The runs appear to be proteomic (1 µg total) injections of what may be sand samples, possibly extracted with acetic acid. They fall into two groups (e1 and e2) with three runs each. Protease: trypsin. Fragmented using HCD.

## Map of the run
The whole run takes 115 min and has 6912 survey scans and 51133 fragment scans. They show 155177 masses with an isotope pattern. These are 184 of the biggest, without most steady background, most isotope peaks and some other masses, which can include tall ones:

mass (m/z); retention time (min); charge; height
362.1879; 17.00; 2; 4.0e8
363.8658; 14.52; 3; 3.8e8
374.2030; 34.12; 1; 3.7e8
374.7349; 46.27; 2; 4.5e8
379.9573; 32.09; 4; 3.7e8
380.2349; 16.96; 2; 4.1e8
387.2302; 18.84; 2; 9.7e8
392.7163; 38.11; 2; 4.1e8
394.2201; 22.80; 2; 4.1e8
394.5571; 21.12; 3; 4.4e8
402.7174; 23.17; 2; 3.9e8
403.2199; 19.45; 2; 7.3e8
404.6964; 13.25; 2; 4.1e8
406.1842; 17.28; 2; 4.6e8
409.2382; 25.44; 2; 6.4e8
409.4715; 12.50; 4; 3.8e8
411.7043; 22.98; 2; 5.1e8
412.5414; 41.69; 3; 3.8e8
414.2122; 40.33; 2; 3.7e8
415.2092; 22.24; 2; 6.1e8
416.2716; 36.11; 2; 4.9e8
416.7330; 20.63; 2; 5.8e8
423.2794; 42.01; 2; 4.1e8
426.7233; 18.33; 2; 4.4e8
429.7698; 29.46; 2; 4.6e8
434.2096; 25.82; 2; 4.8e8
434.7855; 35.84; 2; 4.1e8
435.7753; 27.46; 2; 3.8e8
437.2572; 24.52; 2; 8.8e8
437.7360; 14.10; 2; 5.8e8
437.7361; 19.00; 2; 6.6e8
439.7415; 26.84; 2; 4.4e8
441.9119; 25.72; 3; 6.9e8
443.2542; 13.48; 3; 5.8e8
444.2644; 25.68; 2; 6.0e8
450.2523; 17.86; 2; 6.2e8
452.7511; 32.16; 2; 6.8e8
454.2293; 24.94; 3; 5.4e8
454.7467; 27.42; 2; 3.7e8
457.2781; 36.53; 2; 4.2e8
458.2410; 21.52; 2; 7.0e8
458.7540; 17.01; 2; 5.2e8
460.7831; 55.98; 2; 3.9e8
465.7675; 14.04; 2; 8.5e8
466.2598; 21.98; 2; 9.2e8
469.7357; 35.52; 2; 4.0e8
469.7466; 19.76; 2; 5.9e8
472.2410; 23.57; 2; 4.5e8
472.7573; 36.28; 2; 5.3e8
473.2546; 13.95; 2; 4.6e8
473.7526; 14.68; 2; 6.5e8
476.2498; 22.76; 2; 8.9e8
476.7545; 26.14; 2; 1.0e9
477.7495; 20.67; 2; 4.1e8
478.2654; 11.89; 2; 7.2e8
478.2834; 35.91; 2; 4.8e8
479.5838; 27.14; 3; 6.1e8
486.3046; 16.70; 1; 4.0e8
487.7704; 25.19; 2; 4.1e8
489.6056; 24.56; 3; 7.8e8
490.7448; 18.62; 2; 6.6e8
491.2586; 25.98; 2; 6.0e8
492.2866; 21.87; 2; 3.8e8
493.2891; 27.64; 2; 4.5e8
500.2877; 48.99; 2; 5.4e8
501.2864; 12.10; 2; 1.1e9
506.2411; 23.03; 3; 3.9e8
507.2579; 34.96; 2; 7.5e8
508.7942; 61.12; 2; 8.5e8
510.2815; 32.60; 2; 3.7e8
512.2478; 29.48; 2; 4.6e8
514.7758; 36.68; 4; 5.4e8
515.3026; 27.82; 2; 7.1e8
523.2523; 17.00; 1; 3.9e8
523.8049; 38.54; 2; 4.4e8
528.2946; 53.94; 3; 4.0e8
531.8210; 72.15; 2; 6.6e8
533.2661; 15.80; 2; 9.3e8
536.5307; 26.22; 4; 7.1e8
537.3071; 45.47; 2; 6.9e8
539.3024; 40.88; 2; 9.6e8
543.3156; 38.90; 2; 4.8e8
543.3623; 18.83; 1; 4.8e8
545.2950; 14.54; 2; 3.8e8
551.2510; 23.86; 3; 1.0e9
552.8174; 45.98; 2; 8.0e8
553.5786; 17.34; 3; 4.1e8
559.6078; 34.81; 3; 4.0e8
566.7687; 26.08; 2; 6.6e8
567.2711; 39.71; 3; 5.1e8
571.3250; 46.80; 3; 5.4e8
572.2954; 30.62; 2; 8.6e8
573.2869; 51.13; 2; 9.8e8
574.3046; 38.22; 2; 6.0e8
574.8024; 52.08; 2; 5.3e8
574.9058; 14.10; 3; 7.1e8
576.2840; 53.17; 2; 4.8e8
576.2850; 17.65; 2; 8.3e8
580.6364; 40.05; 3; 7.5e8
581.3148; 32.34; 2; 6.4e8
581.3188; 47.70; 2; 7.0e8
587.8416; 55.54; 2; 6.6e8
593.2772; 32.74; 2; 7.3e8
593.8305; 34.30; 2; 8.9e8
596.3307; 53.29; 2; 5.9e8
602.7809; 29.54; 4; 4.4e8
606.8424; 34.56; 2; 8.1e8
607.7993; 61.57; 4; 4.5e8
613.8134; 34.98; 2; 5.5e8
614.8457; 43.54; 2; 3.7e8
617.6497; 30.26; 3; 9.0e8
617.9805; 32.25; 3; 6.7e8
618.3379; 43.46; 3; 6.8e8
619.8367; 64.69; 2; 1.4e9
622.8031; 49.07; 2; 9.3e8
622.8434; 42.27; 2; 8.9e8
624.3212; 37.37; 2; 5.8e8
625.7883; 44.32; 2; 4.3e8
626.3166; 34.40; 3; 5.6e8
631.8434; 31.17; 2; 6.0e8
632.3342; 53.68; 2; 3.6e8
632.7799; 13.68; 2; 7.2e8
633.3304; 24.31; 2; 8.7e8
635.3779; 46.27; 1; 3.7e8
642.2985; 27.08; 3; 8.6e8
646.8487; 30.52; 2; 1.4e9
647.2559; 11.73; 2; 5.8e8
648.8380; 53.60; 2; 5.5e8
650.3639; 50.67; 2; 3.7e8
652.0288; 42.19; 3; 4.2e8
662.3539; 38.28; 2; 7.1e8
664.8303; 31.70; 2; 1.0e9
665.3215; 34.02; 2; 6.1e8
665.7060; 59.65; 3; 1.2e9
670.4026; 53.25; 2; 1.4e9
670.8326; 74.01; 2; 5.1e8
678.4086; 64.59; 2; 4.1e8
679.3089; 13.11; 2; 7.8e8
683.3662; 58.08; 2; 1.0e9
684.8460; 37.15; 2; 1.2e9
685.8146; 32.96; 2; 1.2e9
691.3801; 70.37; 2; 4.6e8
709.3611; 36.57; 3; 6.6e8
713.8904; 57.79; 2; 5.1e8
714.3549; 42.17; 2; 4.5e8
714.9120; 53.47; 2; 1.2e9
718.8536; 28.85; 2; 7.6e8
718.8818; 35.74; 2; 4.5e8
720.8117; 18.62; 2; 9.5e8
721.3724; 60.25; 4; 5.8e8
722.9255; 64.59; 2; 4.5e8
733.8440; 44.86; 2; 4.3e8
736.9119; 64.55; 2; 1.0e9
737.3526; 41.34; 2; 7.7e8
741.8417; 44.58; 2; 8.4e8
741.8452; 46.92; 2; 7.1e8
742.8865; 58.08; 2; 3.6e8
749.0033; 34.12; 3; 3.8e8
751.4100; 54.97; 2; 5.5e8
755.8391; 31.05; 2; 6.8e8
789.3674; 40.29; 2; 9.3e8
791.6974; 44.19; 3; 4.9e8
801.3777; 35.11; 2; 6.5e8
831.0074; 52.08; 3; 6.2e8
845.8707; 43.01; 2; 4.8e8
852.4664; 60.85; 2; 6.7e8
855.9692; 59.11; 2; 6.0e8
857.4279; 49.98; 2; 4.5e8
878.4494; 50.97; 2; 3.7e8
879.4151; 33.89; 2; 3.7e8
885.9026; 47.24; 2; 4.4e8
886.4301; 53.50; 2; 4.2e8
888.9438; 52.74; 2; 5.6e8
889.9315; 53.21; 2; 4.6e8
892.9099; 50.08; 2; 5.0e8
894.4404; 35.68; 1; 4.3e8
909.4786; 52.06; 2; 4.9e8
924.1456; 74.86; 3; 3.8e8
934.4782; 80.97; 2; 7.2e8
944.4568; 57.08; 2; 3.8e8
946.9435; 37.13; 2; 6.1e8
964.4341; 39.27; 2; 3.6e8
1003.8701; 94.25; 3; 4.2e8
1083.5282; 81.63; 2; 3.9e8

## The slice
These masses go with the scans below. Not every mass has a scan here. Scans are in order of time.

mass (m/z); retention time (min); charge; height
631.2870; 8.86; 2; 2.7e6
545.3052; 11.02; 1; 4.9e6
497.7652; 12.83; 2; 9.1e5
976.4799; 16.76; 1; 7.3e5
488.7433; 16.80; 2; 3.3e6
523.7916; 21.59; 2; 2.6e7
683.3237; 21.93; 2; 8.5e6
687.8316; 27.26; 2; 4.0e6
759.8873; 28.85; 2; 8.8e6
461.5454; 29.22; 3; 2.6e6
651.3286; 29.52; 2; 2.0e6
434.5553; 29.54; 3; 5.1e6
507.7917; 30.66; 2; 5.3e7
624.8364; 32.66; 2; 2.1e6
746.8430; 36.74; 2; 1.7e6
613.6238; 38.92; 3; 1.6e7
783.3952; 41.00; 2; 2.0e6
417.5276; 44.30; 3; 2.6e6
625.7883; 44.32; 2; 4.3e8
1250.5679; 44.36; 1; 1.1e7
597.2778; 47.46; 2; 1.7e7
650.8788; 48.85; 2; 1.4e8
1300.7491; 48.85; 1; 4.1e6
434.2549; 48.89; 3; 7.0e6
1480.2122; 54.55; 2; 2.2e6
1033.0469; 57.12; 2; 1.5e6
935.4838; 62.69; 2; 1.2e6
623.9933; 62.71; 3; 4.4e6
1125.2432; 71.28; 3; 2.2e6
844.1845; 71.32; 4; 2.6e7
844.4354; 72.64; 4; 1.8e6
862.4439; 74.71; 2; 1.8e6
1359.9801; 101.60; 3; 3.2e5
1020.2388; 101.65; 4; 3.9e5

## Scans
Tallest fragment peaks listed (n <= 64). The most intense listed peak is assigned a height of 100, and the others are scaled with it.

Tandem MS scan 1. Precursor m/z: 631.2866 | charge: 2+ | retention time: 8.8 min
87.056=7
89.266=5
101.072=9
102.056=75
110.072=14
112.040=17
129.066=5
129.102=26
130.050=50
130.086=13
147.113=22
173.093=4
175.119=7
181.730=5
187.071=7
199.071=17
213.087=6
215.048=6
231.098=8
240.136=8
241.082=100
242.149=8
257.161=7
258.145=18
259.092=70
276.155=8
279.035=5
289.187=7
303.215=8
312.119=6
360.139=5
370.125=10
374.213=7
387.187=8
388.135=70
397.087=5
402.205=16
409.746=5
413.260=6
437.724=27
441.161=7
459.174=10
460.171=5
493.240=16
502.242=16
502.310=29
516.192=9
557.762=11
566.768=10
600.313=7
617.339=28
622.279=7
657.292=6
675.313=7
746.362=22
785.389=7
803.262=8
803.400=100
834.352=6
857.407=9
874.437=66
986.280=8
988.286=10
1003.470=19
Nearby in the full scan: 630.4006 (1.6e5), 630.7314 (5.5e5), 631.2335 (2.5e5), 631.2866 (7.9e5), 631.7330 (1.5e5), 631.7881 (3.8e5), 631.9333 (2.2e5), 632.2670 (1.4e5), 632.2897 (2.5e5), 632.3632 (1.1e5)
Interpretation: [+42.0106]-SEEAGEDAQRK (0.99)
Fragment annotation:
- imm. Q, 101.072
- a1, 102.056
- internal AG, 129.066
- y1-H2O, 129.102
- b1, 130.050
- y1-NH3, 130.086
- y1, 147.113
- internal GE, 187.071
- a2, 231.098
- b2-H2O, 241.082
- b2, 259.092
- y2, 303.215
- a3, 360.139
- b3-H2O, 370.125
- b3, 388.135
- y7^2+, 402.205
- y3-H2O, 413.260
- y8^2+, 437.724
- b4-H2O, 441.161
- b4, 459.174
- y9-H2O^2+, 493.240
- y9^2+, 502.242
- y4, 502.310
- b5, 516.192
- y10-H2O^2+, 557.762
- y10^2+, 566.768
- y5-NH3, 600.313
- y5, 617.339
- precursor-H2O^2+, 622.279
- y7-H2O, 785.389
- y7, 803.400
- y8-NH3, 857.407
- y8, 874.437
- y9, 1003.470

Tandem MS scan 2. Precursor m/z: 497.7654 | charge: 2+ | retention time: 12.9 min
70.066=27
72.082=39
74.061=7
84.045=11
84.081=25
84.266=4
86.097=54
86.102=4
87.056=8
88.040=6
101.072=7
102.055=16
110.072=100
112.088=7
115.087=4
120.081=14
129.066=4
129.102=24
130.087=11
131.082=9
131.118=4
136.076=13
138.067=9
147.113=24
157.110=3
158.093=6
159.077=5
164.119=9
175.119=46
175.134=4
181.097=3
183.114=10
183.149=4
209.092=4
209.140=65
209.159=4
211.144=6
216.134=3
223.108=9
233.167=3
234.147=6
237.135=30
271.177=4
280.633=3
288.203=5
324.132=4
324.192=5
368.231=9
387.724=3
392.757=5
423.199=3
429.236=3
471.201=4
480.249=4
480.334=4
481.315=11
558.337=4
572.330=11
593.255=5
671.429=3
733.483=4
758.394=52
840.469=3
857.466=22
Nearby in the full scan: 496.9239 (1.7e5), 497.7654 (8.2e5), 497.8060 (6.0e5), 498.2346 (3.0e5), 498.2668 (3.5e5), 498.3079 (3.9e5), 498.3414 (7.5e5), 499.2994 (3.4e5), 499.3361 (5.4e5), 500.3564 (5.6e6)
Interpretation: HVGEHFIR (0.99)
Fragment annotation:
- imm. V, 72.082
- imm. E-H2O, 84.045
- imm. L/I, 86.097
- imm. E, 102.055
- imm. H, 110.072
- imm. R-NH3, 112.088
- imm. F, 120.081
- y1-H2O, 157.110
- y1-NH3, 158.093
- y1, 175.119
- a2, 209.140
- b2, 237.135
- y2-NH3, 271.177
- b5^2+, 280.633
- y2, 288.203
- internal GEH, 324.132
- b4, 423.199
- y7^2+, 429.236
- internal GEHF, 471.201
- y4, 572.330
- y6, 758.394
- y7, 857.466

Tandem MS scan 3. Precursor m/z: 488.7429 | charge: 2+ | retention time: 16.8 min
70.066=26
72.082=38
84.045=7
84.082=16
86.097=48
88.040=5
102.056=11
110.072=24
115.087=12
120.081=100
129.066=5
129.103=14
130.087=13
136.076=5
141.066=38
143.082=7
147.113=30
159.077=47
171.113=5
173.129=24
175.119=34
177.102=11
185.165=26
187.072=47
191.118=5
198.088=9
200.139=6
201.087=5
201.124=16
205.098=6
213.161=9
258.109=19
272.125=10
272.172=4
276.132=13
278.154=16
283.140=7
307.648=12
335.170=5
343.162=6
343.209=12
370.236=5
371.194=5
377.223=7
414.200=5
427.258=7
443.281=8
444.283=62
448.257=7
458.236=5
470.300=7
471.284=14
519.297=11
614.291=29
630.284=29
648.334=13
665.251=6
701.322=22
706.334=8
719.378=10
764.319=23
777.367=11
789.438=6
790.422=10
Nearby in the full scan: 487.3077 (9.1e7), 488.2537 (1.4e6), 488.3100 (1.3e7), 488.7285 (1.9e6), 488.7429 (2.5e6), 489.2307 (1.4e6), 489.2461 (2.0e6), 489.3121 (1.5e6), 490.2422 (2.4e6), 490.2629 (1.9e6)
Interpretation: ADAAEAAVMK (0.99)
Fragment annotation:
- imm. V, 72.082
- imm. E-H2O, 84.045
- imm. K-NH3, 84.082
- imm. D, 88.040
- imm. E, 102.056
- y1-H2O, 129.103
- y1-NH3, 130.087
- y1, 147.113
- a2, 159.077
- b2, 187.072
- b3, 258.109
- internal AAE, 272.125
- y2, 278.154
- internal AAEA, 343.162
- internal EAAV, 371.194
- y3, 377.223
- y4, 448.257
- y5, 519.297
- y6, 648.334
- y7, 719.378

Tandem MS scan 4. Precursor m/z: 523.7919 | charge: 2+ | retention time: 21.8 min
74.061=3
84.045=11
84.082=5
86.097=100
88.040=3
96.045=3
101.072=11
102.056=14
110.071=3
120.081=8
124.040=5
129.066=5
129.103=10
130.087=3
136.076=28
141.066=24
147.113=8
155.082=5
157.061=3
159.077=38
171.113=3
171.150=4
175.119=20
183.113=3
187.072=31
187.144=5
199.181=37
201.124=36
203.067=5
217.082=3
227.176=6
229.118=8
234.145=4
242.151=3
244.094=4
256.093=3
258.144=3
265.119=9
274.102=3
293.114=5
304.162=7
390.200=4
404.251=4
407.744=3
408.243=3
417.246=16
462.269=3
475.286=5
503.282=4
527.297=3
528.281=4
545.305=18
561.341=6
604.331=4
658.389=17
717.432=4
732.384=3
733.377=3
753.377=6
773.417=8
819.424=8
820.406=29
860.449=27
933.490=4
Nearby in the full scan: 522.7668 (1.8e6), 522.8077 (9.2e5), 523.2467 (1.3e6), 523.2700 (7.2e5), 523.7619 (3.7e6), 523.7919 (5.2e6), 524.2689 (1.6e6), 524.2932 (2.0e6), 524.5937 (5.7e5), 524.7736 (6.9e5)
Interpretation: IISEEAGLSK (0.99)
Fragment annotation:
- imm. E-H2O, 84.045
- imm. K-NH3, 84.082
- imm. L/I, 86.097
- imm. E, 102.056
- y1-H2O, 129.103
- y1-NH3, 130.087
- y1, 147.113
- a2, 199.181
- b2, 227.176
- y2, 234.145
- internal AGL, 242.151
- internal GLS, 258.144
- y4, 404.251
- y5, 475.286
- y6, 604.331
- y7, 733.377
- y8, 820.406
- y9, 933.490
Likely co-fragmented peptide: GESDLQLER (2+), giving y1 175.119, b2 187.072, b3 274.102, y2 304.162, y3 417.246, y4 545.305, y5 658.389, y6 773.417, y7 860.449

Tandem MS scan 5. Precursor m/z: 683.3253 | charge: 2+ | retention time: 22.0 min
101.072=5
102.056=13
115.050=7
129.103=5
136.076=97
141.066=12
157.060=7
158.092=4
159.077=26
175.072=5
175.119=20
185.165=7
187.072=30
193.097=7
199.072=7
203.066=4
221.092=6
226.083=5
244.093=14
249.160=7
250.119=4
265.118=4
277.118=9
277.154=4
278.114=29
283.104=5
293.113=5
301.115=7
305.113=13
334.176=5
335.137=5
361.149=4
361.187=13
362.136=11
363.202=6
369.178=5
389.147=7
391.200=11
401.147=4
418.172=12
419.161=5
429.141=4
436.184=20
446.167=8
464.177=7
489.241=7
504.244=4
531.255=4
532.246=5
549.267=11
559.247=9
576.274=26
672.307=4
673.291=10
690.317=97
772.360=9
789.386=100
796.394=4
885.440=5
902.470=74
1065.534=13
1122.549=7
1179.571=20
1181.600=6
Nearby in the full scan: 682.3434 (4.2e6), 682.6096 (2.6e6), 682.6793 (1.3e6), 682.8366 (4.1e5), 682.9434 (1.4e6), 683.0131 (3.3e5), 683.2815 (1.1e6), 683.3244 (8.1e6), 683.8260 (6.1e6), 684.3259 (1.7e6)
Interpretation: GEGGYLVNSQGER (0.99)
Fragment annotation:
- imm. Q, 101.072
- imm. E, 102.056
- internal GG, 115.050
- imm. Y, 136.076
- y1-NH3, 158.092
- a2, 159.077
- y1, 175.119
- b2, 187.072
- internal GY-CO, 193.097
- internal GY, 221.092
- b3-H2O, 226.083
- b3, 244.093
- internal YL-CO, 249.160
- internal YL, 277.154
- internal GGY, 278.114
- b4-H2O, 283.104
- b4, 301.115
- internal GYL, 334.176
- y3, 361.187
- internal GGYL, 391.200
- a5, 436.184
- b5-H2O, 446.167
- b5, 464.177
- y4, 489.241
- b6-H2O, 559.247
- y5, 576.274
- y6-H2O, 672.307
- y6-NH3, 673.291
- y6, 690.317
- b8-H2O, 772.360
- y7, 789.386
- y8-NH3, 885.440
- y8, 902.470
- y9, 1065.534
- y10, 1122.549
- y11, 1179.571

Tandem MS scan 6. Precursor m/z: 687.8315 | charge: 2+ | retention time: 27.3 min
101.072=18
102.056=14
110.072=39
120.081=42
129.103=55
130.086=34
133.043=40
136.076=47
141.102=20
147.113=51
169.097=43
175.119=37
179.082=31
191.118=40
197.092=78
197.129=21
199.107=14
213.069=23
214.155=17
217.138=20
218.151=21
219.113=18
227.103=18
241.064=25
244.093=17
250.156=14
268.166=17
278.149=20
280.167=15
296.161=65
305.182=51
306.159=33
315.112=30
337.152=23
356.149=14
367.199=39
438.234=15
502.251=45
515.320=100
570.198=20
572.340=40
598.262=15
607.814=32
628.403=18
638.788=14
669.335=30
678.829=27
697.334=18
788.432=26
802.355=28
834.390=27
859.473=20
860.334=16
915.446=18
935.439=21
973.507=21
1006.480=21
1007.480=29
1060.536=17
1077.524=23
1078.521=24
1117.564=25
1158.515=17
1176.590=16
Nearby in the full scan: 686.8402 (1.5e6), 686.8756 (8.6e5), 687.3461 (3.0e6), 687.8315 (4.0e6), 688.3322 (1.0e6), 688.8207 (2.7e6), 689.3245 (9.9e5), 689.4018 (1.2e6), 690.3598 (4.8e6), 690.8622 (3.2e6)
Interpretation: C[+57.0215]PGSNAC[+57.0215]LPLSAK (0.99)
Fragment annotation:
- y1-H2O, 129.103
- y1-NH3, 130.086
- a1, 133.043
- y1, 147.113
- y2, 218.151
- y3, 305.182
- b3, 315.112
- y5, 515.320
- b6-NH3, 570.198
- y12^2+, 607.814
- y6, 628.403
- precursor-H2O^2+, 678.829
- y7, 788.432
- y8, 859.473
- b8, 860.334
- y9, 973.507
- y10, 1060.536
- y11, 1117.564

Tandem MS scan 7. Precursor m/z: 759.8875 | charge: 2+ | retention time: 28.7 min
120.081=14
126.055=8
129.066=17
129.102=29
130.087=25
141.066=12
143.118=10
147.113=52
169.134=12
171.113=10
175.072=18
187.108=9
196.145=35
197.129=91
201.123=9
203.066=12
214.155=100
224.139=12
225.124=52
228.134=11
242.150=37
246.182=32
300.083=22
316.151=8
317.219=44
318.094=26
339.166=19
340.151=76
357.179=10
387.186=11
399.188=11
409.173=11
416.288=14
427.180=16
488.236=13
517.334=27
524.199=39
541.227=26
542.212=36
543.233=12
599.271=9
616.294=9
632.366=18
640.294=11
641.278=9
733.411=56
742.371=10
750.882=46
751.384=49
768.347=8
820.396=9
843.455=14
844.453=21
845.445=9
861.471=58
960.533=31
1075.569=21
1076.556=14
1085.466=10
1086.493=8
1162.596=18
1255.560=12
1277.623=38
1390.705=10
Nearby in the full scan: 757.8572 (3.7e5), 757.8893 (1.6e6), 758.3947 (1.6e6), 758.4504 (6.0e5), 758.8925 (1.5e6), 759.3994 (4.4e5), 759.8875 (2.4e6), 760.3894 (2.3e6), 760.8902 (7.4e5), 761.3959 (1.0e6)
Interpretation: QLDSDVQTDTVAVK (0.99)
Fragment annotation:
- y1-H2O, 129.102
- y1-NH3, 130.087
- internal VA-CO, 143.118
- y1, 147.113
- internal VA, 171.113
- internal DS-CO, 175.072
- internal TV, 201.123
- internal DS, 203.066
- a2, 214.155
- b2-H2O, 224.139
- b2-NH3, 225.124
- internal VQ, 228.134
- b2, 242.150
- y2, 246.182
- internal DSD-H2O, 300.083
- internal LDS, 316.151
- y3, 317.219
- internal DSD, 318.094
- b3-H2O, 339.166
- b3-NH3, 340.151
- b3, 357.179
- internal DTVA, 387.186
- y4, 416.288
- b4-NH3, 427.180
- y5, 517.334
- b5-H2O, 541.227
- b5-NH3, 542.212
- y6, 632.366
- b6-H2O, 640.294
- b6-NH3, 641.278
- y7, 733.411
- precursor-H2O^2+, 750.882
- precursor-H2O^2+ M+1, 751.384
- b7-H2O, 768.347
- y8-H2O, 843.455
- y8, 861.471
- y9, 960.533
- y10, 1075.569
- b10-H2O, 1085.466
- y11, 1162.596
- y12, 1277.623
- y13, 1390.705

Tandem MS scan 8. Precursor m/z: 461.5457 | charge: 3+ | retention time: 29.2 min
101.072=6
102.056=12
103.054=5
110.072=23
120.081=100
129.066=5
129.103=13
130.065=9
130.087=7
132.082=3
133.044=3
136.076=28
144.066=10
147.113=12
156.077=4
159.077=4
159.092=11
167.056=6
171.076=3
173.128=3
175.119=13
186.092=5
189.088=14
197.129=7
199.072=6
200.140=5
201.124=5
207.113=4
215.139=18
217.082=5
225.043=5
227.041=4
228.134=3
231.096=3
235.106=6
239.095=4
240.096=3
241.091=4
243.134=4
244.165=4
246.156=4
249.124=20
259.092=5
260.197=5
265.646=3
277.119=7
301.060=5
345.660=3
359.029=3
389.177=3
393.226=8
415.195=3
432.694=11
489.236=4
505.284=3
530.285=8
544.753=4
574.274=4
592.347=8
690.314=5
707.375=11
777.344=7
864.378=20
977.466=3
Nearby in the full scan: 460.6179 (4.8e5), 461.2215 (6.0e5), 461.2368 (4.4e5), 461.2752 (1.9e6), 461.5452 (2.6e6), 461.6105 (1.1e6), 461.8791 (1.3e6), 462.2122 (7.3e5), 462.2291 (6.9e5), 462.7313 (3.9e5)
Interpretation: FEEISSC[+57.0215]HFAR (0.99)
Fragment annotation:
- imm. E, 102.056
- imm. H, 110.072
- imm. F, 120.081
- imm. C(cam), 133.044
- internal IS-CO, 173.128
- y1, 175.119
- internal IS, 201.124
- internal EI-CO, 215.139
- internal EE-CO, 231.096
- internal EI, 243.134
- y2, 246.156
- a2, 249.124
- internal EE, 259.092
- y4^2+, 265.646
- b2, 277.119
- y5^2+, 345.660
- y6^2+, 389.177
- y3, 393.226
- y7^2+, 432.694
- y8^2+, 489.236
- y4, 530.285
- y9-H2O^2+, 544.753
- y5, 690.314
- y6, 777.344
- y7, 864.378
- y8, 977.466

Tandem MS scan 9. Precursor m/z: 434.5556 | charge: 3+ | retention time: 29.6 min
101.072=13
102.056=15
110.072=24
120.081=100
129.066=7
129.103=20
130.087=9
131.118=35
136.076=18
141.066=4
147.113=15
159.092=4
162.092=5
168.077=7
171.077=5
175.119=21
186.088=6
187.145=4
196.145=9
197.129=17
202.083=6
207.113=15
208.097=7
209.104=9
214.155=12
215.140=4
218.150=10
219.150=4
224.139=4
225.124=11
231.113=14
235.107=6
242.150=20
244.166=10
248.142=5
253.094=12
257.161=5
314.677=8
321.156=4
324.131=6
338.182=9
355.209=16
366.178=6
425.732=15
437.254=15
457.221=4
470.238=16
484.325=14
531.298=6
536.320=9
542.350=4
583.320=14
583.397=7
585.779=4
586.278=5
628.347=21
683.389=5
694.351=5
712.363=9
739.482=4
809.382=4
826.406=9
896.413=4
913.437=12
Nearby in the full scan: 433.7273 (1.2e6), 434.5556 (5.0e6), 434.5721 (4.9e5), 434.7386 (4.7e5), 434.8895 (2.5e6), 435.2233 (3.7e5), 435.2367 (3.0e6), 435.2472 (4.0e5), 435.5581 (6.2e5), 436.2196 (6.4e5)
Interpretation: LQFSNELDHAK (0.99)
Fragment annotation:
- imm. Q, 101.072
- imm. E, 102.056
- imm. H, 110.072
- imm. F, 120.081
- y1-H2O, 129.103
- y1-NH3, 130.087
- y1, 147.113
- internal SN, 202.083
- internal FS-CO, 207.113
- internal HA, 209.104
- a2, 214.155
- y2, 218.150
- b2-H2O, 224.139
- b2-NH3, 225.124
- internal FS, 235.107
- b2, 242.150
- internal DH, 253.094
- internal DHA, 324.131
- y3-NH3, 338.182
- y3, 355.209
- internal LDH, 366.178
- y8^2+, 457.221
- y4, 470.238
- y5, 583.320
- y10-H2O^2+, 585.779
- y10-NH3^2+, 586.278
- y6-H2O, 694.351
- y6, 712.363
- y7-NH3, 809.382
- y7, 826.406
- y8-NH3, 896.413
- y8, 913.437

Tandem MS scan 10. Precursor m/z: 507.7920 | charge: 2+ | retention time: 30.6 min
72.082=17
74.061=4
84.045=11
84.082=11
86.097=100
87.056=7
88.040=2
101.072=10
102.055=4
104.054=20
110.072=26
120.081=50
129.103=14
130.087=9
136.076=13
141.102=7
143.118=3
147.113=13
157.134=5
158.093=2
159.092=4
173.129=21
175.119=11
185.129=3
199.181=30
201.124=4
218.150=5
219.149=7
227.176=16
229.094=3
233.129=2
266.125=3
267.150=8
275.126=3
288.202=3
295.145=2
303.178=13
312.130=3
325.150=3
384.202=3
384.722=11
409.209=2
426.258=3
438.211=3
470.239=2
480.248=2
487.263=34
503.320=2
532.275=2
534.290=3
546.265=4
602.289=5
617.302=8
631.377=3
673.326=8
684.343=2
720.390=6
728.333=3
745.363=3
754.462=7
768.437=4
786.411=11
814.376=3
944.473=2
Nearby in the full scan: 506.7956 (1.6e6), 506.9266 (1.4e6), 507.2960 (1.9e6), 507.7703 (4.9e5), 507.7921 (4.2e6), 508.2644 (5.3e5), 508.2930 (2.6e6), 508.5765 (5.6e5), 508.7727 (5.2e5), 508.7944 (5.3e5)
Interpretation: FVHQTAIAK (0.85)
Fragment annotation:
- imm. V, 72.082
- imm. T, 74.061
- imm. Q-NH3, 84.045
- imm. K-NH3, 84.082
- imm. L/I, 86.097
- imm. Q, 101.072
- imm. H, 110.072
- imm. F, 120.081
- y1-H2O, 129.103
- y1-NH3, 130.087
- y1, 147.113
- internal AI-CO, 157.134
- internal AI, 185.129
- y2-NH3, 201.124
- y2, 218.150
- a2, 219.149
- internal HQ, 266.125
- b3, 384.202
- y7^2+, 384.722
- internal HQTA, 438.211
- y5, 503.320
- y6, 631.377
- b6, 684.343
- y7, 768.437

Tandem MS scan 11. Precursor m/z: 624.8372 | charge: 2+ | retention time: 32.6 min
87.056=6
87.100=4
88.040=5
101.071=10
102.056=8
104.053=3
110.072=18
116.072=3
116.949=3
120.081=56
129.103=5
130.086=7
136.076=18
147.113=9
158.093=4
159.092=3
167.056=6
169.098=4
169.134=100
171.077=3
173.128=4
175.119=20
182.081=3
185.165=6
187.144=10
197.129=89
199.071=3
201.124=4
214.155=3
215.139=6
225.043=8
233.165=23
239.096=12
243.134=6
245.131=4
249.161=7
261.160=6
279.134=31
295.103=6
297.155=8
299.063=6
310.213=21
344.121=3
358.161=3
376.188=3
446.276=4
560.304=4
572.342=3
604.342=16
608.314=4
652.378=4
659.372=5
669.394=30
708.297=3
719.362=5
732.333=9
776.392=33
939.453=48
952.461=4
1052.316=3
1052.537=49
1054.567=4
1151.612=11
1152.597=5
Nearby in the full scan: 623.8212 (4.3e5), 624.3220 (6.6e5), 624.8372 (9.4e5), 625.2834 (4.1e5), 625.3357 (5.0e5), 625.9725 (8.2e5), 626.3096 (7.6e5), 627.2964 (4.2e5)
Interpretation: PVLYGDNTTLR (0.99)
Fragment annotation:
- imm. N, 87.056
- imm. D, 88.040
- imm. Y, 136.076
- y1-NH3, 158.093
- a2, 169.134
- y1, 175.119
- internal TL-CO, 187.144
- b2, 197.129
- internal TL, 215.139
- b3, 310.213
- y5, 604.342
- y7, 776.392
- y8, 939.453
- y9, 1052.537
- y10, 1151.612

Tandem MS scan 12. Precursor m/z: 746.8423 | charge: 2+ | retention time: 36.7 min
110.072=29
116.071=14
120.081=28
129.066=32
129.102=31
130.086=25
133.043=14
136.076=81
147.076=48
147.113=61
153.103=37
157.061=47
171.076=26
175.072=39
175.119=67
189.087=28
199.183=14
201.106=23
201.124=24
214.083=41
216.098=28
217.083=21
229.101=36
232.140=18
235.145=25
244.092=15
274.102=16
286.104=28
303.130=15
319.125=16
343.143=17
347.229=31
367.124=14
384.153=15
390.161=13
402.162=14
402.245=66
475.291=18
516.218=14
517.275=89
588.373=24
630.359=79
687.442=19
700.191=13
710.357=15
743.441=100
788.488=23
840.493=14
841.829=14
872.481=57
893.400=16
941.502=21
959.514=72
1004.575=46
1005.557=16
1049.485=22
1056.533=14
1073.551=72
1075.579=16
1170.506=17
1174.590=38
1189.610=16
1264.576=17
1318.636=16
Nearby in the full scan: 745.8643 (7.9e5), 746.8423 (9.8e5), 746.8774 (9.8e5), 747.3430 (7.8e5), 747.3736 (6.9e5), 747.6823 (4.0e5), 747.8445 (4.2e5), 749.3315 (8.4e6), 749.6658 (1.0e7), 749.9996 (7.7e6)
Interpretation: PMNTGVEAC[+57.0215]ESAVK (0.70)
Fragment annotation:
- y1-H2O, 129.102
- y1-NH3, 130.086
- imm. C(cam), 133.043
- y1, 147.113
- a2, 201.106
- b2, 229.101
- b3, 343.143
- y8, 893.400
- y10, 1049.485
- y12, 1264.576

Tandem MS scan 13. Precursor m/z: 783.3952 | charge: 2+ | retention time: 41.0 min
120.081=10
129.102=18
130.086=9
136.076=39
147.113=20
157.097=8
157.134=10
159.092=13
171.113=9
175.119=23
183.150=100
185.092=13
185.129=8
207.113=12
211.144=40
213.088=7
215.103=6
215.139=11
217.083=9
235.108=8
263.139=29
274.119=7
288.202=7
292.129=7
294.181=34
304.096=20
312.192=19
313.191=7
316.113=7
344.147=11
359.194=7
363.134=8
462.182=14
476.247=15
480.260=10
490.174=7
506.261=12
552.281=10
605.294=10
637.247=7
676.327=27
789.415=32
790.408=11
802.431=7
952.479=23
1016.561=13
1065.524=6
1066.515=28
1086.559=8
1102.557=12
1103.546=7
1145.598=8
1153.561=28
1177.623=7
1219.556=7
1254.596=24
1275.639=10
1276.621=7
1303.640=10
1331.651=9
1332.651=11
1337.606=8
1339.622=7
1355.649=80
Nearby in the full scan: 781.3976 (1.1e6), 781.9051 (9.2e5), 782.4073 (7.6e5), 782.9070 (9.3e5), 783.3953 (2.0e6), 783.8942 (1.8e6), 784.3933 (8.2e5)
Interpretation: PITTSNYLAESVDR (0.99)
Fragment annotation:
- imm. Y, 136.076
- internal LA-CO, 157.134
- y1, 175.119
- a2, 183.150
- internal LA, 185.129
- b2, 211.144
- internal VD, 215.103
- internal IT, 215.139
- internal ES, 217.083
- b3-H2O, 294.181
- b3, 312.192
- y4, 476.247
- y5, 605.294
- y6, 676.327
- y7, 789.415
- y8, 952.479
- y9, 1066.515
- y10, 1153.561
- y11, 1254.596
- y12, 1355.649

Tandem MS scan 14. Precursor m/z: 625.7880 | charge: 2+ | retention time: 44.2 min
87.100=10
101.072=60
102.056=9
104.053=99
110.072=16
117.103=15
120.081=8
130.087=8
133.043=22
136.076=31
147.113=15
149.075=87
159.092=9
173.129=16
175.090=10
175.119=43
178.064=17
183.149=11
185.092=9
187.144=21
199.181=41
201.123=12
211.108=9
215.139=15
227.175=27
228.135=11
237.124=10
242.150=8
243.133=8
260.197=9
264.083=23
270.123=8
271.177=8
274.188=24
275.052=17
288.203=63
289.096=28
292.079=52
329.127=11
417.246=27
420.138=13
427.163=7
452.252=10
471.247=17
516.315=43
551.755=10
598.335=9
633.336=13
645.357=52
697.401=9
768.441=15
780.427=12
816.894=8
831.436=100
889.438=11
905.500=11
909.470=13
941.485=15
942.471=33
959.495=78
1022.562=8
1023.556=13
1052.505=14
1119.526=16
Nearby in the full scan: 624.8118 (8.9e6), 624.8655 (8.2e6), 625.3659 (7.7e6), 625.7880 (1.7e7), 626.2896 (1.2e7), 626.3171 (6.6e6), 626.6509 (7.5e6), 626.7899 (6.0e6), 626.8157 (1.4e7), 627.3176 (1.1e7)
Interpretation: MC[+57.0215]QWEVEIR (0.99)
Fragment annotation:
- imm. Q, 101.072
- imm. E, 102.056
- imm. M, 104.053
- imm. C(cam), 133.043
- imm. W, 159.092
- y1, 175.119
- internal EI-CO, 215.139
- internal EI, 243.133
- a2, 264.083
- y2-NH3, 271.177
- y2, 288.203
- internal C[+57.0215]Q, 289.096
- b2, 292.079
- y3, 417.246
- b3, 420.138
- y7-H2O^2+, 471.247
- y4, 516.315
- y8-NH3^2+, 551.755
- y5, 645.357
- y6, 831.436
- y7-H2O, 941.485
- y7-NH3, 942.471
- y7, 959.495
- y8, 1119.526
Likely co-fragmented peptide: VQQTDSQNAHAVFYLR (3+), giving b2 228.135, y4 598.335, y5 697.401, y6 768.441, y7 905.500

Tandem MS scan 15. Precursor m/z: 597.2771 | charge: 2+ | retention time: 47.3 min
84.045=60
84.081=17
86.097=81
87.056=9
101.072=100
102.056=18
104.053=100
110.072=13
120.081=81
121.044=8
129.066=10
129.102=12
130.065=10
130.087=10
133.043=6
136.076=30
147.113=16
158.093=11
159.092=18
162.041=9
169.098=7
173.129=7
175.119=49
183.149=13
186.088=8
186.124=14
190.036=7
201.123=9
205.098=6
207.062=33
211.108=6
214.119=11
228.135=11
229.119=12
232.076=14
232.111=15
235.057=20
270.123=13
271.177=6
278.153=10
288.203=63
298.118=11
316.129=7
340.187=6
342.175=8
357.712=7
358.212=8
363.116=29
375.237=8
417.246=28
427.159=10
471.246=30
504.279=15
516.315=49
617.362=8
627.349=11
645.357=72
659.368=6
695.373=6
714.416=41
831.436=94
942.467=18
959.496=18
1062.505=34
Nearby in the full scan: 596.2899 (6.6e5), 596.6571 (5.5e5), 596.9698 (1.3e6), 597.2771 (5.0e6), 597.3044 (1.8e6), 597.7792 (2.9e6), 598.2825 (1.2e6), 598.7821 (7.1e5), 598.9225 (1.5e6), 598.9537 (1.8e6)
Relative to scan 14, the neutral mass is about 57.02 Da lighter. Recurring here: scan 14's y1, y2, y3, y4, y5, y6 and y7. Moved by the same mass: that scan's b2 to 235.057, b3 to 363.116, y8 to 1062.505.
Interpretation: MCQWEVEIR (0.99)
Fragment annotation:
- imm. E-H2O, 84.045
- imm. L/I, 86.097
- imm. Q, 101.072
- imm. E, 102.056
- imm. M, 104.053
- y1-NH3, 158.093
- imm. W, 159.092
- y1, 175.119
- internal EV-CO, 201.123
- a2, 207.062
- internal EV-H2O, 211.108
- internal EV, 229.119
- internal CQ, 232.076
- b2, 235.057
- y2-NH3, 271.177
- y2, 288.203
- internal WE-H2O, 298.118
- internal WE, 316.129
- b3, 363.116
- y3, 417.246
- y7-H2O^2+, 471.246
- y4, 516.315
- y5-H2O, 627.349
- y5, 645.357
- y6, 831.436
- y7-NH3, 942.467
- y7, 959.496
- y8, 1062.505

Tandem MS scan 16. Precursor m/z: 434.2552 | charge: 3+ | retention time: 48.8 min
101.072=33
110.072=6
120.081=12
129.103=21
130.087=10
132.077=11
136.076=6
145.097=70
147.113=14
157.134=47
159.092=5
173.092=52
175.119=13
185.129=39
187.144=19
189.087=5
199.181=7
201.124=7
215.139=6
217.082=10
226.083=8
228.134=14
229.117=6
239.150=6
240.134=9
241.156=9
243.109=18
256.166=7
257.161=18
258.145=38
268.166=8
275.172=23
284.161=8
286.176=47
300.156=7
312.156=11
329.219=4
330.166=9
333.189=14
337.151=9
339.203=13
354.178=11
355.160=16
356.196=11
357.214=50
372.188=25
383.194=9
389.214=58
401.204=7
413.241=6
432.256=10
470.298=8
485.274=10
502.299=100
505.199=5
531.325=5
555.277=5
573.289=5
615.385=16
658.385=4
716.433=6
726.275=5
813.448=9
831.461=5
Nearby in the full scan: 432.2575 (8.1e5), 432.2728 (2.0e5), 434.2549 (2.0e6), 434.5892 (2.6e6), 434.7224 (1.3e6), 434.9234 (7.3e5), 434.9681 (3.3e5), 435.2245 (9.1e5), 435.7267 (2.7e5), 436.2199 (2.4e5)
Interpretation: TAIAIDTIINQK (0.99)
Fragment annotation:
- imm. Q, 101.072
- y1-H2O, 129.103
- y1-NH3, 130.087
- a2, 145.097
- y1, 147.113
- internal AI-CO, 157.134
- b2, 173.092
- internal AI, 185.129
- internal TI-CO, 187.144
- internal DT-CO, 189.087
- internal ID-CO, 201.124
- internal TI, 215.139
- internal DT, 217.082
- internal IN, 228.134
- internal ID, 229.117
- internal NQ, 243.109
- internal AIA, 256.166
- y2-H2O, 257.161
- y2-NH3, 258.145
- b3-H2O, 268.166
- y2, 275.172
- b3, 286.176
- internal AID, 300.156
- internal IDT-H2O, 312.156
- a4, 329.219
- internal IDT, 330.166
- b4-H2O, 339.203
- internal INQ, 356.196
- b4, 357.214
- y3-NH3, 372.188
- y3, 389.214
- internal AIDT, 401.204
- internal IAID, 413.241
- b5, 470.298
- y4-NH3, 485.274
- y4, 502.299
- y5, 615.385
- y6, 716.433
- y7-H2O, 813.448
- y7, 831.461

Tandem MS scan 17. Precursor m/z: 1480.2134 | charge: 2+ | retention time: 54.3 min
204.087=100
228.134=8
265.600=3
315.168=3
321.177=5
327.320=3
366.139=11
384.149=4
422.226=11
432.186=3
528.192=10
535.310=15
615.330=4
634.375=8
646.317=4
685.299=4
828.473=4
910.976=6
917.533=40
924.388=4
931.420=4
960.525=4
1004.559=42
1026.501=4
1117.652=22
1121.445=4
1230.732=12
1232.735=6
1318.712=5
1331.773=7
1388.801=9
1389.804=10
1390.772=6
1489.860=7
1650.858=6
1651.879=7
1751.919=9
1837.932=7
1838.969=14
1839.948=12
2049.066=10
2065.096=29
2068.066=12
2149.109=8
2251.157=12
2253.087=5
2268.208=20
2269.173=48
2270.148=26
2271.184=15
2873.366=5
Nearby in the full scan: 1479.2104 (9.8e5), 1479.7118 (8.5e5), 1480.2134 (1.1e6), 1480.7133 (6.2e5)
Interpretation: not identified

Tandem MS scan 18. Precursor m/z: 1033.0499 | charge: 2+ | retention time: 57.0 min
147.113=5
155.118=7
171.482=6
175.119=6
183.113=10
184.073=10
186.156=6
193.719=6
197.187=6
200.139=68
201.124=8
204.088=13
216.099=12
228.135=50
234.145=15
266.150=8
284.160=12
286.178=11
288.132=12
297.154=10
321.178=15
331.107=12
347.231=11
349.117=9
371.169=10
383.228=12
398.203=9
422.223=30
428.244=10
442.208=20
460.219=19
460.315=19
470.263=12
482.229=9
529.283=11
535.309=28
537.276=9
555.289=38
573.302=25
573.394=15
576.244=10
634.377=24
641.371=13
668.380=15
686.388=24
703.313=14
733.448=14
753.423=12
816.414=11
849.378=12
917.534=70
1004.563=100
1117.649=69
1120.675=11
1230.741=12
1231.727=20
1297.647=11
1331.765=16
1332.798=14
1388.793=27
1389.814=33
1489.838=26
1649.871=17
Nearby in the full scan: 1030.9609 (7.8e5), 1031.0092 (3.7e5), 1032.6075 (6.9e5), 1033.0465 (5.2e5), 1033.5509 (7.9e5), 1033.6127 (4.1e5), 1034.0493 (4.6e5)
Interpretation: NISTC[+57.0215]TGTLLSPSVVLTSSK (0.99)
Fragment annotation:
- y1, 147.113
- internal IS-H2O, 183.113
- a2, 200.139
- internal IS, 201.124
- b2, 228.135
- y2, 234.145
- internal PSV-H2O, 266.150
- internal PSV, 284.160
- internal SVV, 286.178
- b3-H2O, 297.154
- y3, 321.178
- internal STC[+57.0215]-H2O, 331.107
- internal STC[+57.0215], 349.117
- internal PSVV, 383.228
- b4-H2O, 398.203
- y4, 422.223
- y5, 535.309
- b5, 576.244
- y6, 634.377
- y14-NH3^2+, 686.388
- y7, 733.448
- y9, 917.534
- y10, 1004.563
- y11, 1117.649
- y12, 1230.741
- y13, 1331.765
- y14, 1388.793
- y15, 1489.838
- y16, 1649.871

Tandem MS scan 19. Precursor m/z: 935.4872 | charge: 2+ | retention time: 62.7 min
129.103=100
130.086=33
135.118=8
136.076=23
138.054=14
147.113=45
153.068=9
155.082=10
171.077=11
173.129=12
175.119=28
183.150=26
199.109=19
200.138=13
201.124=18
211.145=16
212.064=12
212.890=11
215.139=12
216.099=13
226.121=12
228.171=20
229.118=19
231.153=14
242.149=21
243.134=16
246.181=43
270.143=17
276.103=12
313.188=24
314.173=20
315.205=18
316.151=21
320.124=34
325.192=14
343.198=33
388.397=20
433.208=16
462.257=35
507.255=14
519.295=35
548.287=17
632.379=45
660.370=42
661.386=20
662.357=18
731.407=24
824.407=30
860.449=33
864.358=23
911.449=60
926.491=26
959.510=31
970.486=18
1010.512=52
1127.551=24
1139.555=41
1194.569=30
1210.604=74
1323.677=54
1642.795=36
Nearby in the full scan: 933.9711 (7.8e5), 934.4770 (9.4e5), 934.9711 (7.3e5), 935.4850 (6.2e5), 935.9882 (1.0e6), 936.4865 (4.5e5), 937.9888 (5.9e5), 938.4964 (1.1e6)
Interpretation: KVDGFLAEVSSFQSEVK (0.99)
Fragment annotation:
- y1-H2O, 129.103
- y1-NH3, 130.086
- y1, 147.113
- internal EV-CO, 201.124
- b2-NH3, 211.145
- internal QS, 216.099
- b2, 228.171
- internal EV, 229.118
- y2, 246.181
- internal LAE, 314.173
- a3, 315.205
- internal EVS, 316.151
- internal DGF, 320.124
- b3, 343.198
- internal DGFL, 433.208
- y4, 462.257
- a6, 632.379
- b6, 660.370
- b7, 731.407
- y7, 824.407
- b8, 860.449
- y8, 911.449
- b9, 959.510
- y9, 1010.512
- y10, 1139.555
- y11, 1210.604
- y12, 1323.677
- y15, 1642.795

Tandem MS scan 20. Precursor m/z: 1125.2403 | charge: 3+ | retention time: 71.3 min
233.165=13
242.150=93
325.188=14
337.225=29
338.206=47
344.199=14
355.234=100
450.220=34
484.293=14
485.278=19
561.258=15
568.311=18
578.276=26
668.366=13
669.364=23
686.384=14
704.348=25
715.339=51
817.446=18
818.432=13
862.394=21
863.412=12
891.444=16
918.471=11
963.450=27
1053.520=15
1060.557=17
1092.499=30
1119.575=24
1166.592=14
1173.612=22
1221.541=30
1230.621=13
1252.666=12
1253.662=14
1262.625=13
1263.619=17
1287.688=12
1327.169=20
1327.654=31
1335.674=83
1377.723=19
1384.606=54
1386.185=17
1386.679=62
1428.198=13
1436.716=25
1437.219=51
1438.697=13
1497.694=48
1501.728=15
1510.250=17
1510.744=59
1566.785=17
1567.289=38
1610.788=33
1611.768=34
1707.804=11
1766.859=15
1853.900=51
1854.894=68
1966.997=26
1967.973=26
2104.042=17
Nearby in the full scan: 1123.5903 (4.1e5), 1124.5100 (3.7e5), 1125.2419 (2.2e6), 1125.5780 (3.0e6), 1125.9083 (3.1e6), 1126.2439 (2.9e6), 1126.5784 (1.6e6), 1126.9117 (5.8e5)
Interpretation: QLLFTTPNLNQHISGVILYEETFHQSTDK (0.99)
Fragment annotation:
- b2, 242.150
- internal PNL, 325.188
- b3-H2O, 337.225
- b3-NH3, 338.206
- b3, 355.234
- y4, 450.220
- b4-H2O, 484.293
- b4-NH3, 485.278
- y5-NH3, 561.258
- y5, 578.276
- b6-H2O, 686.384
- internal PNLNQH, 704.348
- y6, 715.339
- y7, 862.394
- y8, 963.450
- y9, 1092.499
- precursor-NH3^3+, 1119.575
- y10, 1221.541
- b11-H2O, 1252.666
- b11-NH3, 1253.662
- y23-NH3^2+, 1327.169
- y23^2+, 1335.674
- y11, 1384.606
- y24^2+, 1386.185
- y25-NH3^2+, 1428.198
- y25^2+, 1436.716
- y25^2+ M+1, 1437.219
- y12, 1497.694
- y26-NH3^2+, 1501.728
- y26^2+, 1510.250
- y26^2+ M+1, 1510.744
- y27^2+, 1566.785
- y27^2+ M+1, 1567.289
- y13, 1610.788
- y15, 1766.859
- y16, 1853.900
- y16 M+1, 1854.894
- y17, 1966.997
- y18, 2104.042

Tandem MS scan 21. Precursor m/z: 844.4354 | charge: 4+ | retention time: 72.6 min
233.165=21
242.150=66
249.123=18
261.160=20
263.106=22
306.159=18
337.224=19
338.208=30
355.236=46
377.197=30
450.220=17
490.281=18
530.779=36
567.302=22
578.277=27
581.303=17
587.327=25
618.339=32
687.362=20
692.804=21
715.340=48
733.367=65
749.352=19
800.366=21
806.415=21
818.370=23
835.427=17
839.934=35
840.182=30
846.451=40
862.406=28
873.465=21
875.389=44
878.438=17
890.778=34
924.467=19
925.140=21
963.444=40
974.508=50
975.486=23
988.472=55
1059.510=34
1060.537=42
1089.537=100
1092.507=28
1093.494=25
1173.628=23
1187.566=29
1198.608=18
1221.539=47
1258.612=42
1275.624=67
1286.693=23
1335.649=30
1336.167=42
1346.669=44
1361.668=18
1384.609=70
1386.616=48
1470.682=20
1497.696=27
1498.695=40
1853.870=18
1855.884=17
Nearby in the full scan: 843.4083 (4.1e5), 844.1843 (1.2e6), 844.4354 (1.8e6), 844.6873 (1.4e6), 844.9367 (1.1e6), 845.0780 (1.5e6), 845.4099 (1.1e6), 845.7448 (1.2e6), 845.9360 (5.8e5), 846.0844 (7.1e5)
Interpretation: QLLFTTPNLNQHISGVILYEETFHQSTDK selected as M+1 (0.85)
Fragment annotation:
- b2, 242.150
- b3-H2O, 337.224
- b3-NH3, 338.208
- b3, 355.236
- y4, 450.220
- y5, 578.277
- b6-NH3, 687.362
- y11^2+, 692.804
- y6, 715.340
- y12^2+, 749.352
- precursor-NH3^4+, 839.934
- precursor-NH3^4+ M+1, 840.182
- y7, 862.406
- b16-H2O^2+, 873.465
- y23^3+, 890.778
- y24^3+, 924.467
- y8, 963.444
- b25^3+, 975.486
- y9, 1092.507
- y10, 1221.539
- y23^2+, 1335.649
- y11, 1384.609
- y12, 1497.696
- y12 M+1, 1498.695
- y16, 1853.870

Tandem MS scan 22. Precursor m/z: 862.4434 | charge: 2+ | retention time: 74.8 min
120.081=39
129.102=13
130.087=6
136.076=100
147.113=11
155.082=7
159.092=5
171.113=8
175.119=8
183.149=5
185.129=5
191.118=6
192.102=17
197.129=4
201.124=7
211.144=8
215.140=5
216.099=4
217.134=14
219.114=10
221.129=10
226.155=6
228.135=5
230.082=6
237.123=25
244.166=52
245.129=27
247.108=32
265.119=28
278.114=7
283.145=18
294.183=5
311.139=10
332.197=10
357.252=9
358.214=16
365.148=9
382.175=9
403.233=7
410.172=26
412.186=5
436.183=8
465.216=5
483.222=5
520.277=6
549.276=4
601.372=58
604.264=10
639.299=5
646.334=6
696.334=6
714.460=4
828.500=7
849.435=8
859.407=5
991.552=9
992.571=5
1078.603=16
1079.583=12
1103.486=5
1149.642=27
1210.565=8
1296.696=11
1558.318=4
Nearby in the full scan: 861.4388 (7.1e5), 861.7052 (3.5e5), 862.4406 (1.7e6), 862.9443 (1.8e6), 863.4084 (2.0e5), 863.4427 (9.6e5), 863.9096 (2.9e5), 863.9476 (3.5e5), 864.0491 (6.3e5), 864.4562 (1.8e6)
Interpretation: YTYFASYNIPFLPK (0.99)
Fragment annotation:
- imm. F, 120.081
- y1-H2O, 129.102
- y1-NH3, 130.087
- imm. Y, 136.076
- y1, 147.113
- internal IP-CO, 183.149
- internal FA-CO, 191.118
- internal IP, 211.144
- internal PF-CO, 217.134
- internal FA, 219.114
- y2-H2O, 226.155
- internal NI, 228.135
- a2, 237.123
- y2, 244.166
- internal PF, 245.129
- b2-H2O, 247.108
- b2, 265.119
- internal YN, 278.114
- internal YF-CO, 283.145
- internal YF, 311.139
- y3, 357.252
- internal IPF, 358.214
- internal SYN, 365.148
- internal YFA, 382.175
- b3-H2O, 410.172
- internal TYF, 412.186
- internal ASYN, 436.183
- internal TYFA, 483.222
- y5, 601.372
- y6, 714.460
- y7, 828.500
- y8, 991.552
- y9, 1078.603
- y10, 1149.642
- y11, 1296.696

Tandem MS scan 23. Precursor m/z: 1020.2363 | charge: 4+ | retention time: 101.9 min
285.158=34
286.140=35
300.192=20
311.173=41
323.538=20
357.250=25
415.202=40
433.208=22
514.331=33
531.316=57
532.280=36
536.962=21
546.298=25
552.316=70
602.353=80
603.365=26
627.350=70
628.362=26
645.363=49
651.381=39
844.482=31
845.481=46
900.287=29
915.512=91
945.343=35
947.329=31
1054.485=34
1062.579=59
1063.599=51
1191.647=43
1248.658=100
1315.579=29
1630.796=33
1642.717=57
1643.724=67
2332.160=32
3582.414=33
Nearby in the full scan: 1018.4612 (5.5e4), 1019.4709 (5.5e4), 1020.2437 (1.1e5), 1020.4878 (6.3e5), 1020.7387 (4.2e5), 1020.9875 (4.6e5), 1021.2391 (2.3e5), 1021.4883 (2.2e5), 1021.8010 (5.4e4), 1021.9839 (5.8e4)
Interpretation: LMTSLVPNVLQVC[+57.0215]NETSDEDDSDGPLGEFAELASSLPK (0.90)
Fragment annotation:
- internal SLV, 300.192
- internal VPN, 311.173
- y3, 357.250
- b4-H2O, 415.202
- b4, 433.208
- y5, 531.316
- b5, 546.298
- internal PNVLQ, 552.316
- y6, 602.353
- b6-H2O, 627.350
- b6, 645.363
- internal PNVLQV, 651.381
- y8, 844.482
- y9, 915.512
- y10, 1062.579
- y11, 1191.647
- y12, 1248.658

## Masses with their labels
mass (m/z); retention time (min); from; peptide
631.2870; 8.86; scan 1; [+42.0106]-SEEAGEDAQRK
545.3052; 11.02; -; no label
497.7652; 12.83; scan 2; HVGEHFIR
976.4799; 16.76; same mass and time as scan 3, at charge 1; ADAAEAAVMK
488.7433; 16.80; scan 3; ADAAEAAVMK
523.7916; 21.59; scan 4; IISEEAGLSK
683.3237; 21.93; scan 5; GEGGYLVNSQGER
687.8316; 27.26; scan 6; C[+57.0215]PGSNAC[+57.0215]LPLSAK
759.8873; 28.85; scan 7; QLDSDVQTDTVAVK
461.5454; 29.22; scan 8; FEEISSC[+57.0215]HFAR
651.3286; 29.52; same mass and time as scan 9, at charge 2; LQFSNELDHAK
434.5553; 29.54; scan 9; LQFSNELDHAK
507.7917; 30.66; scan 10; FVHQTAIAK
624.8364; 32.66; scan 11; PVLYGDNTTLR
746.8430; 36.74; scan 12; PMNTGVEAC[+57.0215]ESAVK (uncertain)
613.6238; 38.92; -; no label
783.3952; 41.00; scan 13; PITTSNYLAESVDR
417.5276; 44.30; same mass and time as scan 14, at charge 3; MC[+57.0215]QWEVEIR
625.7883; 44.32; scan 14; MC[+57.0215]QWEVEIR
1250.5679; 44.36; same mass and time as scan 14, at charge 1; MC[+57.0215]QWEVEIR
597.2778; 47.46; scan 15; MCQWEVEIR
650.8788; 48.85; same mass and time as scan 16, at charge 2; TAIAIDTIINQK
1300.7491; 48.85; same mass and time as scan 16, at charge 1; TAIAIDTIINQK
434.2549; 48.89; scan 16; TAIAIDTIINQK
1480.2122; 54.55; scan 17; no label
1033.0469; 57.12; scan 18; NISTC[+57.0215]TGTLLSPSVVLTSSK
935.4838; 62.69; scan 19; KVDGFLAEVSSFQSEVK
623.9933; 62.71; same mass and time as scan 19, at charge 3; KVDGFLAEVSSFQSEVK
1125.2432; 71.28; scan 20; QLLFTTPNLNQHISGVILYEETFHQSTDK
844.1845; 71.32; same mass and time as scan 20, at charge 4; QLLFTTPNLNQHISGVILYEETFHQSTDK
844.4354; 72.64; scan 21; QLLFTTPNLNQHISGVILYEETFHQSTDK selected as M+1
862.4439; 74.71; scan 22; YTYFASYNIPFLPK
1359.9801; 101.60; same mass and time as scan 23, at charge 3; LMTSLVPNVLQVC[+57.0215]NETSDEDDSDGPLGEFAELASSLPK
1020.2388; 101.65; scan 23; LMTSLVPNVLQVC[+57.0215]NETSDEDDSDGPLGEFAELASSLPK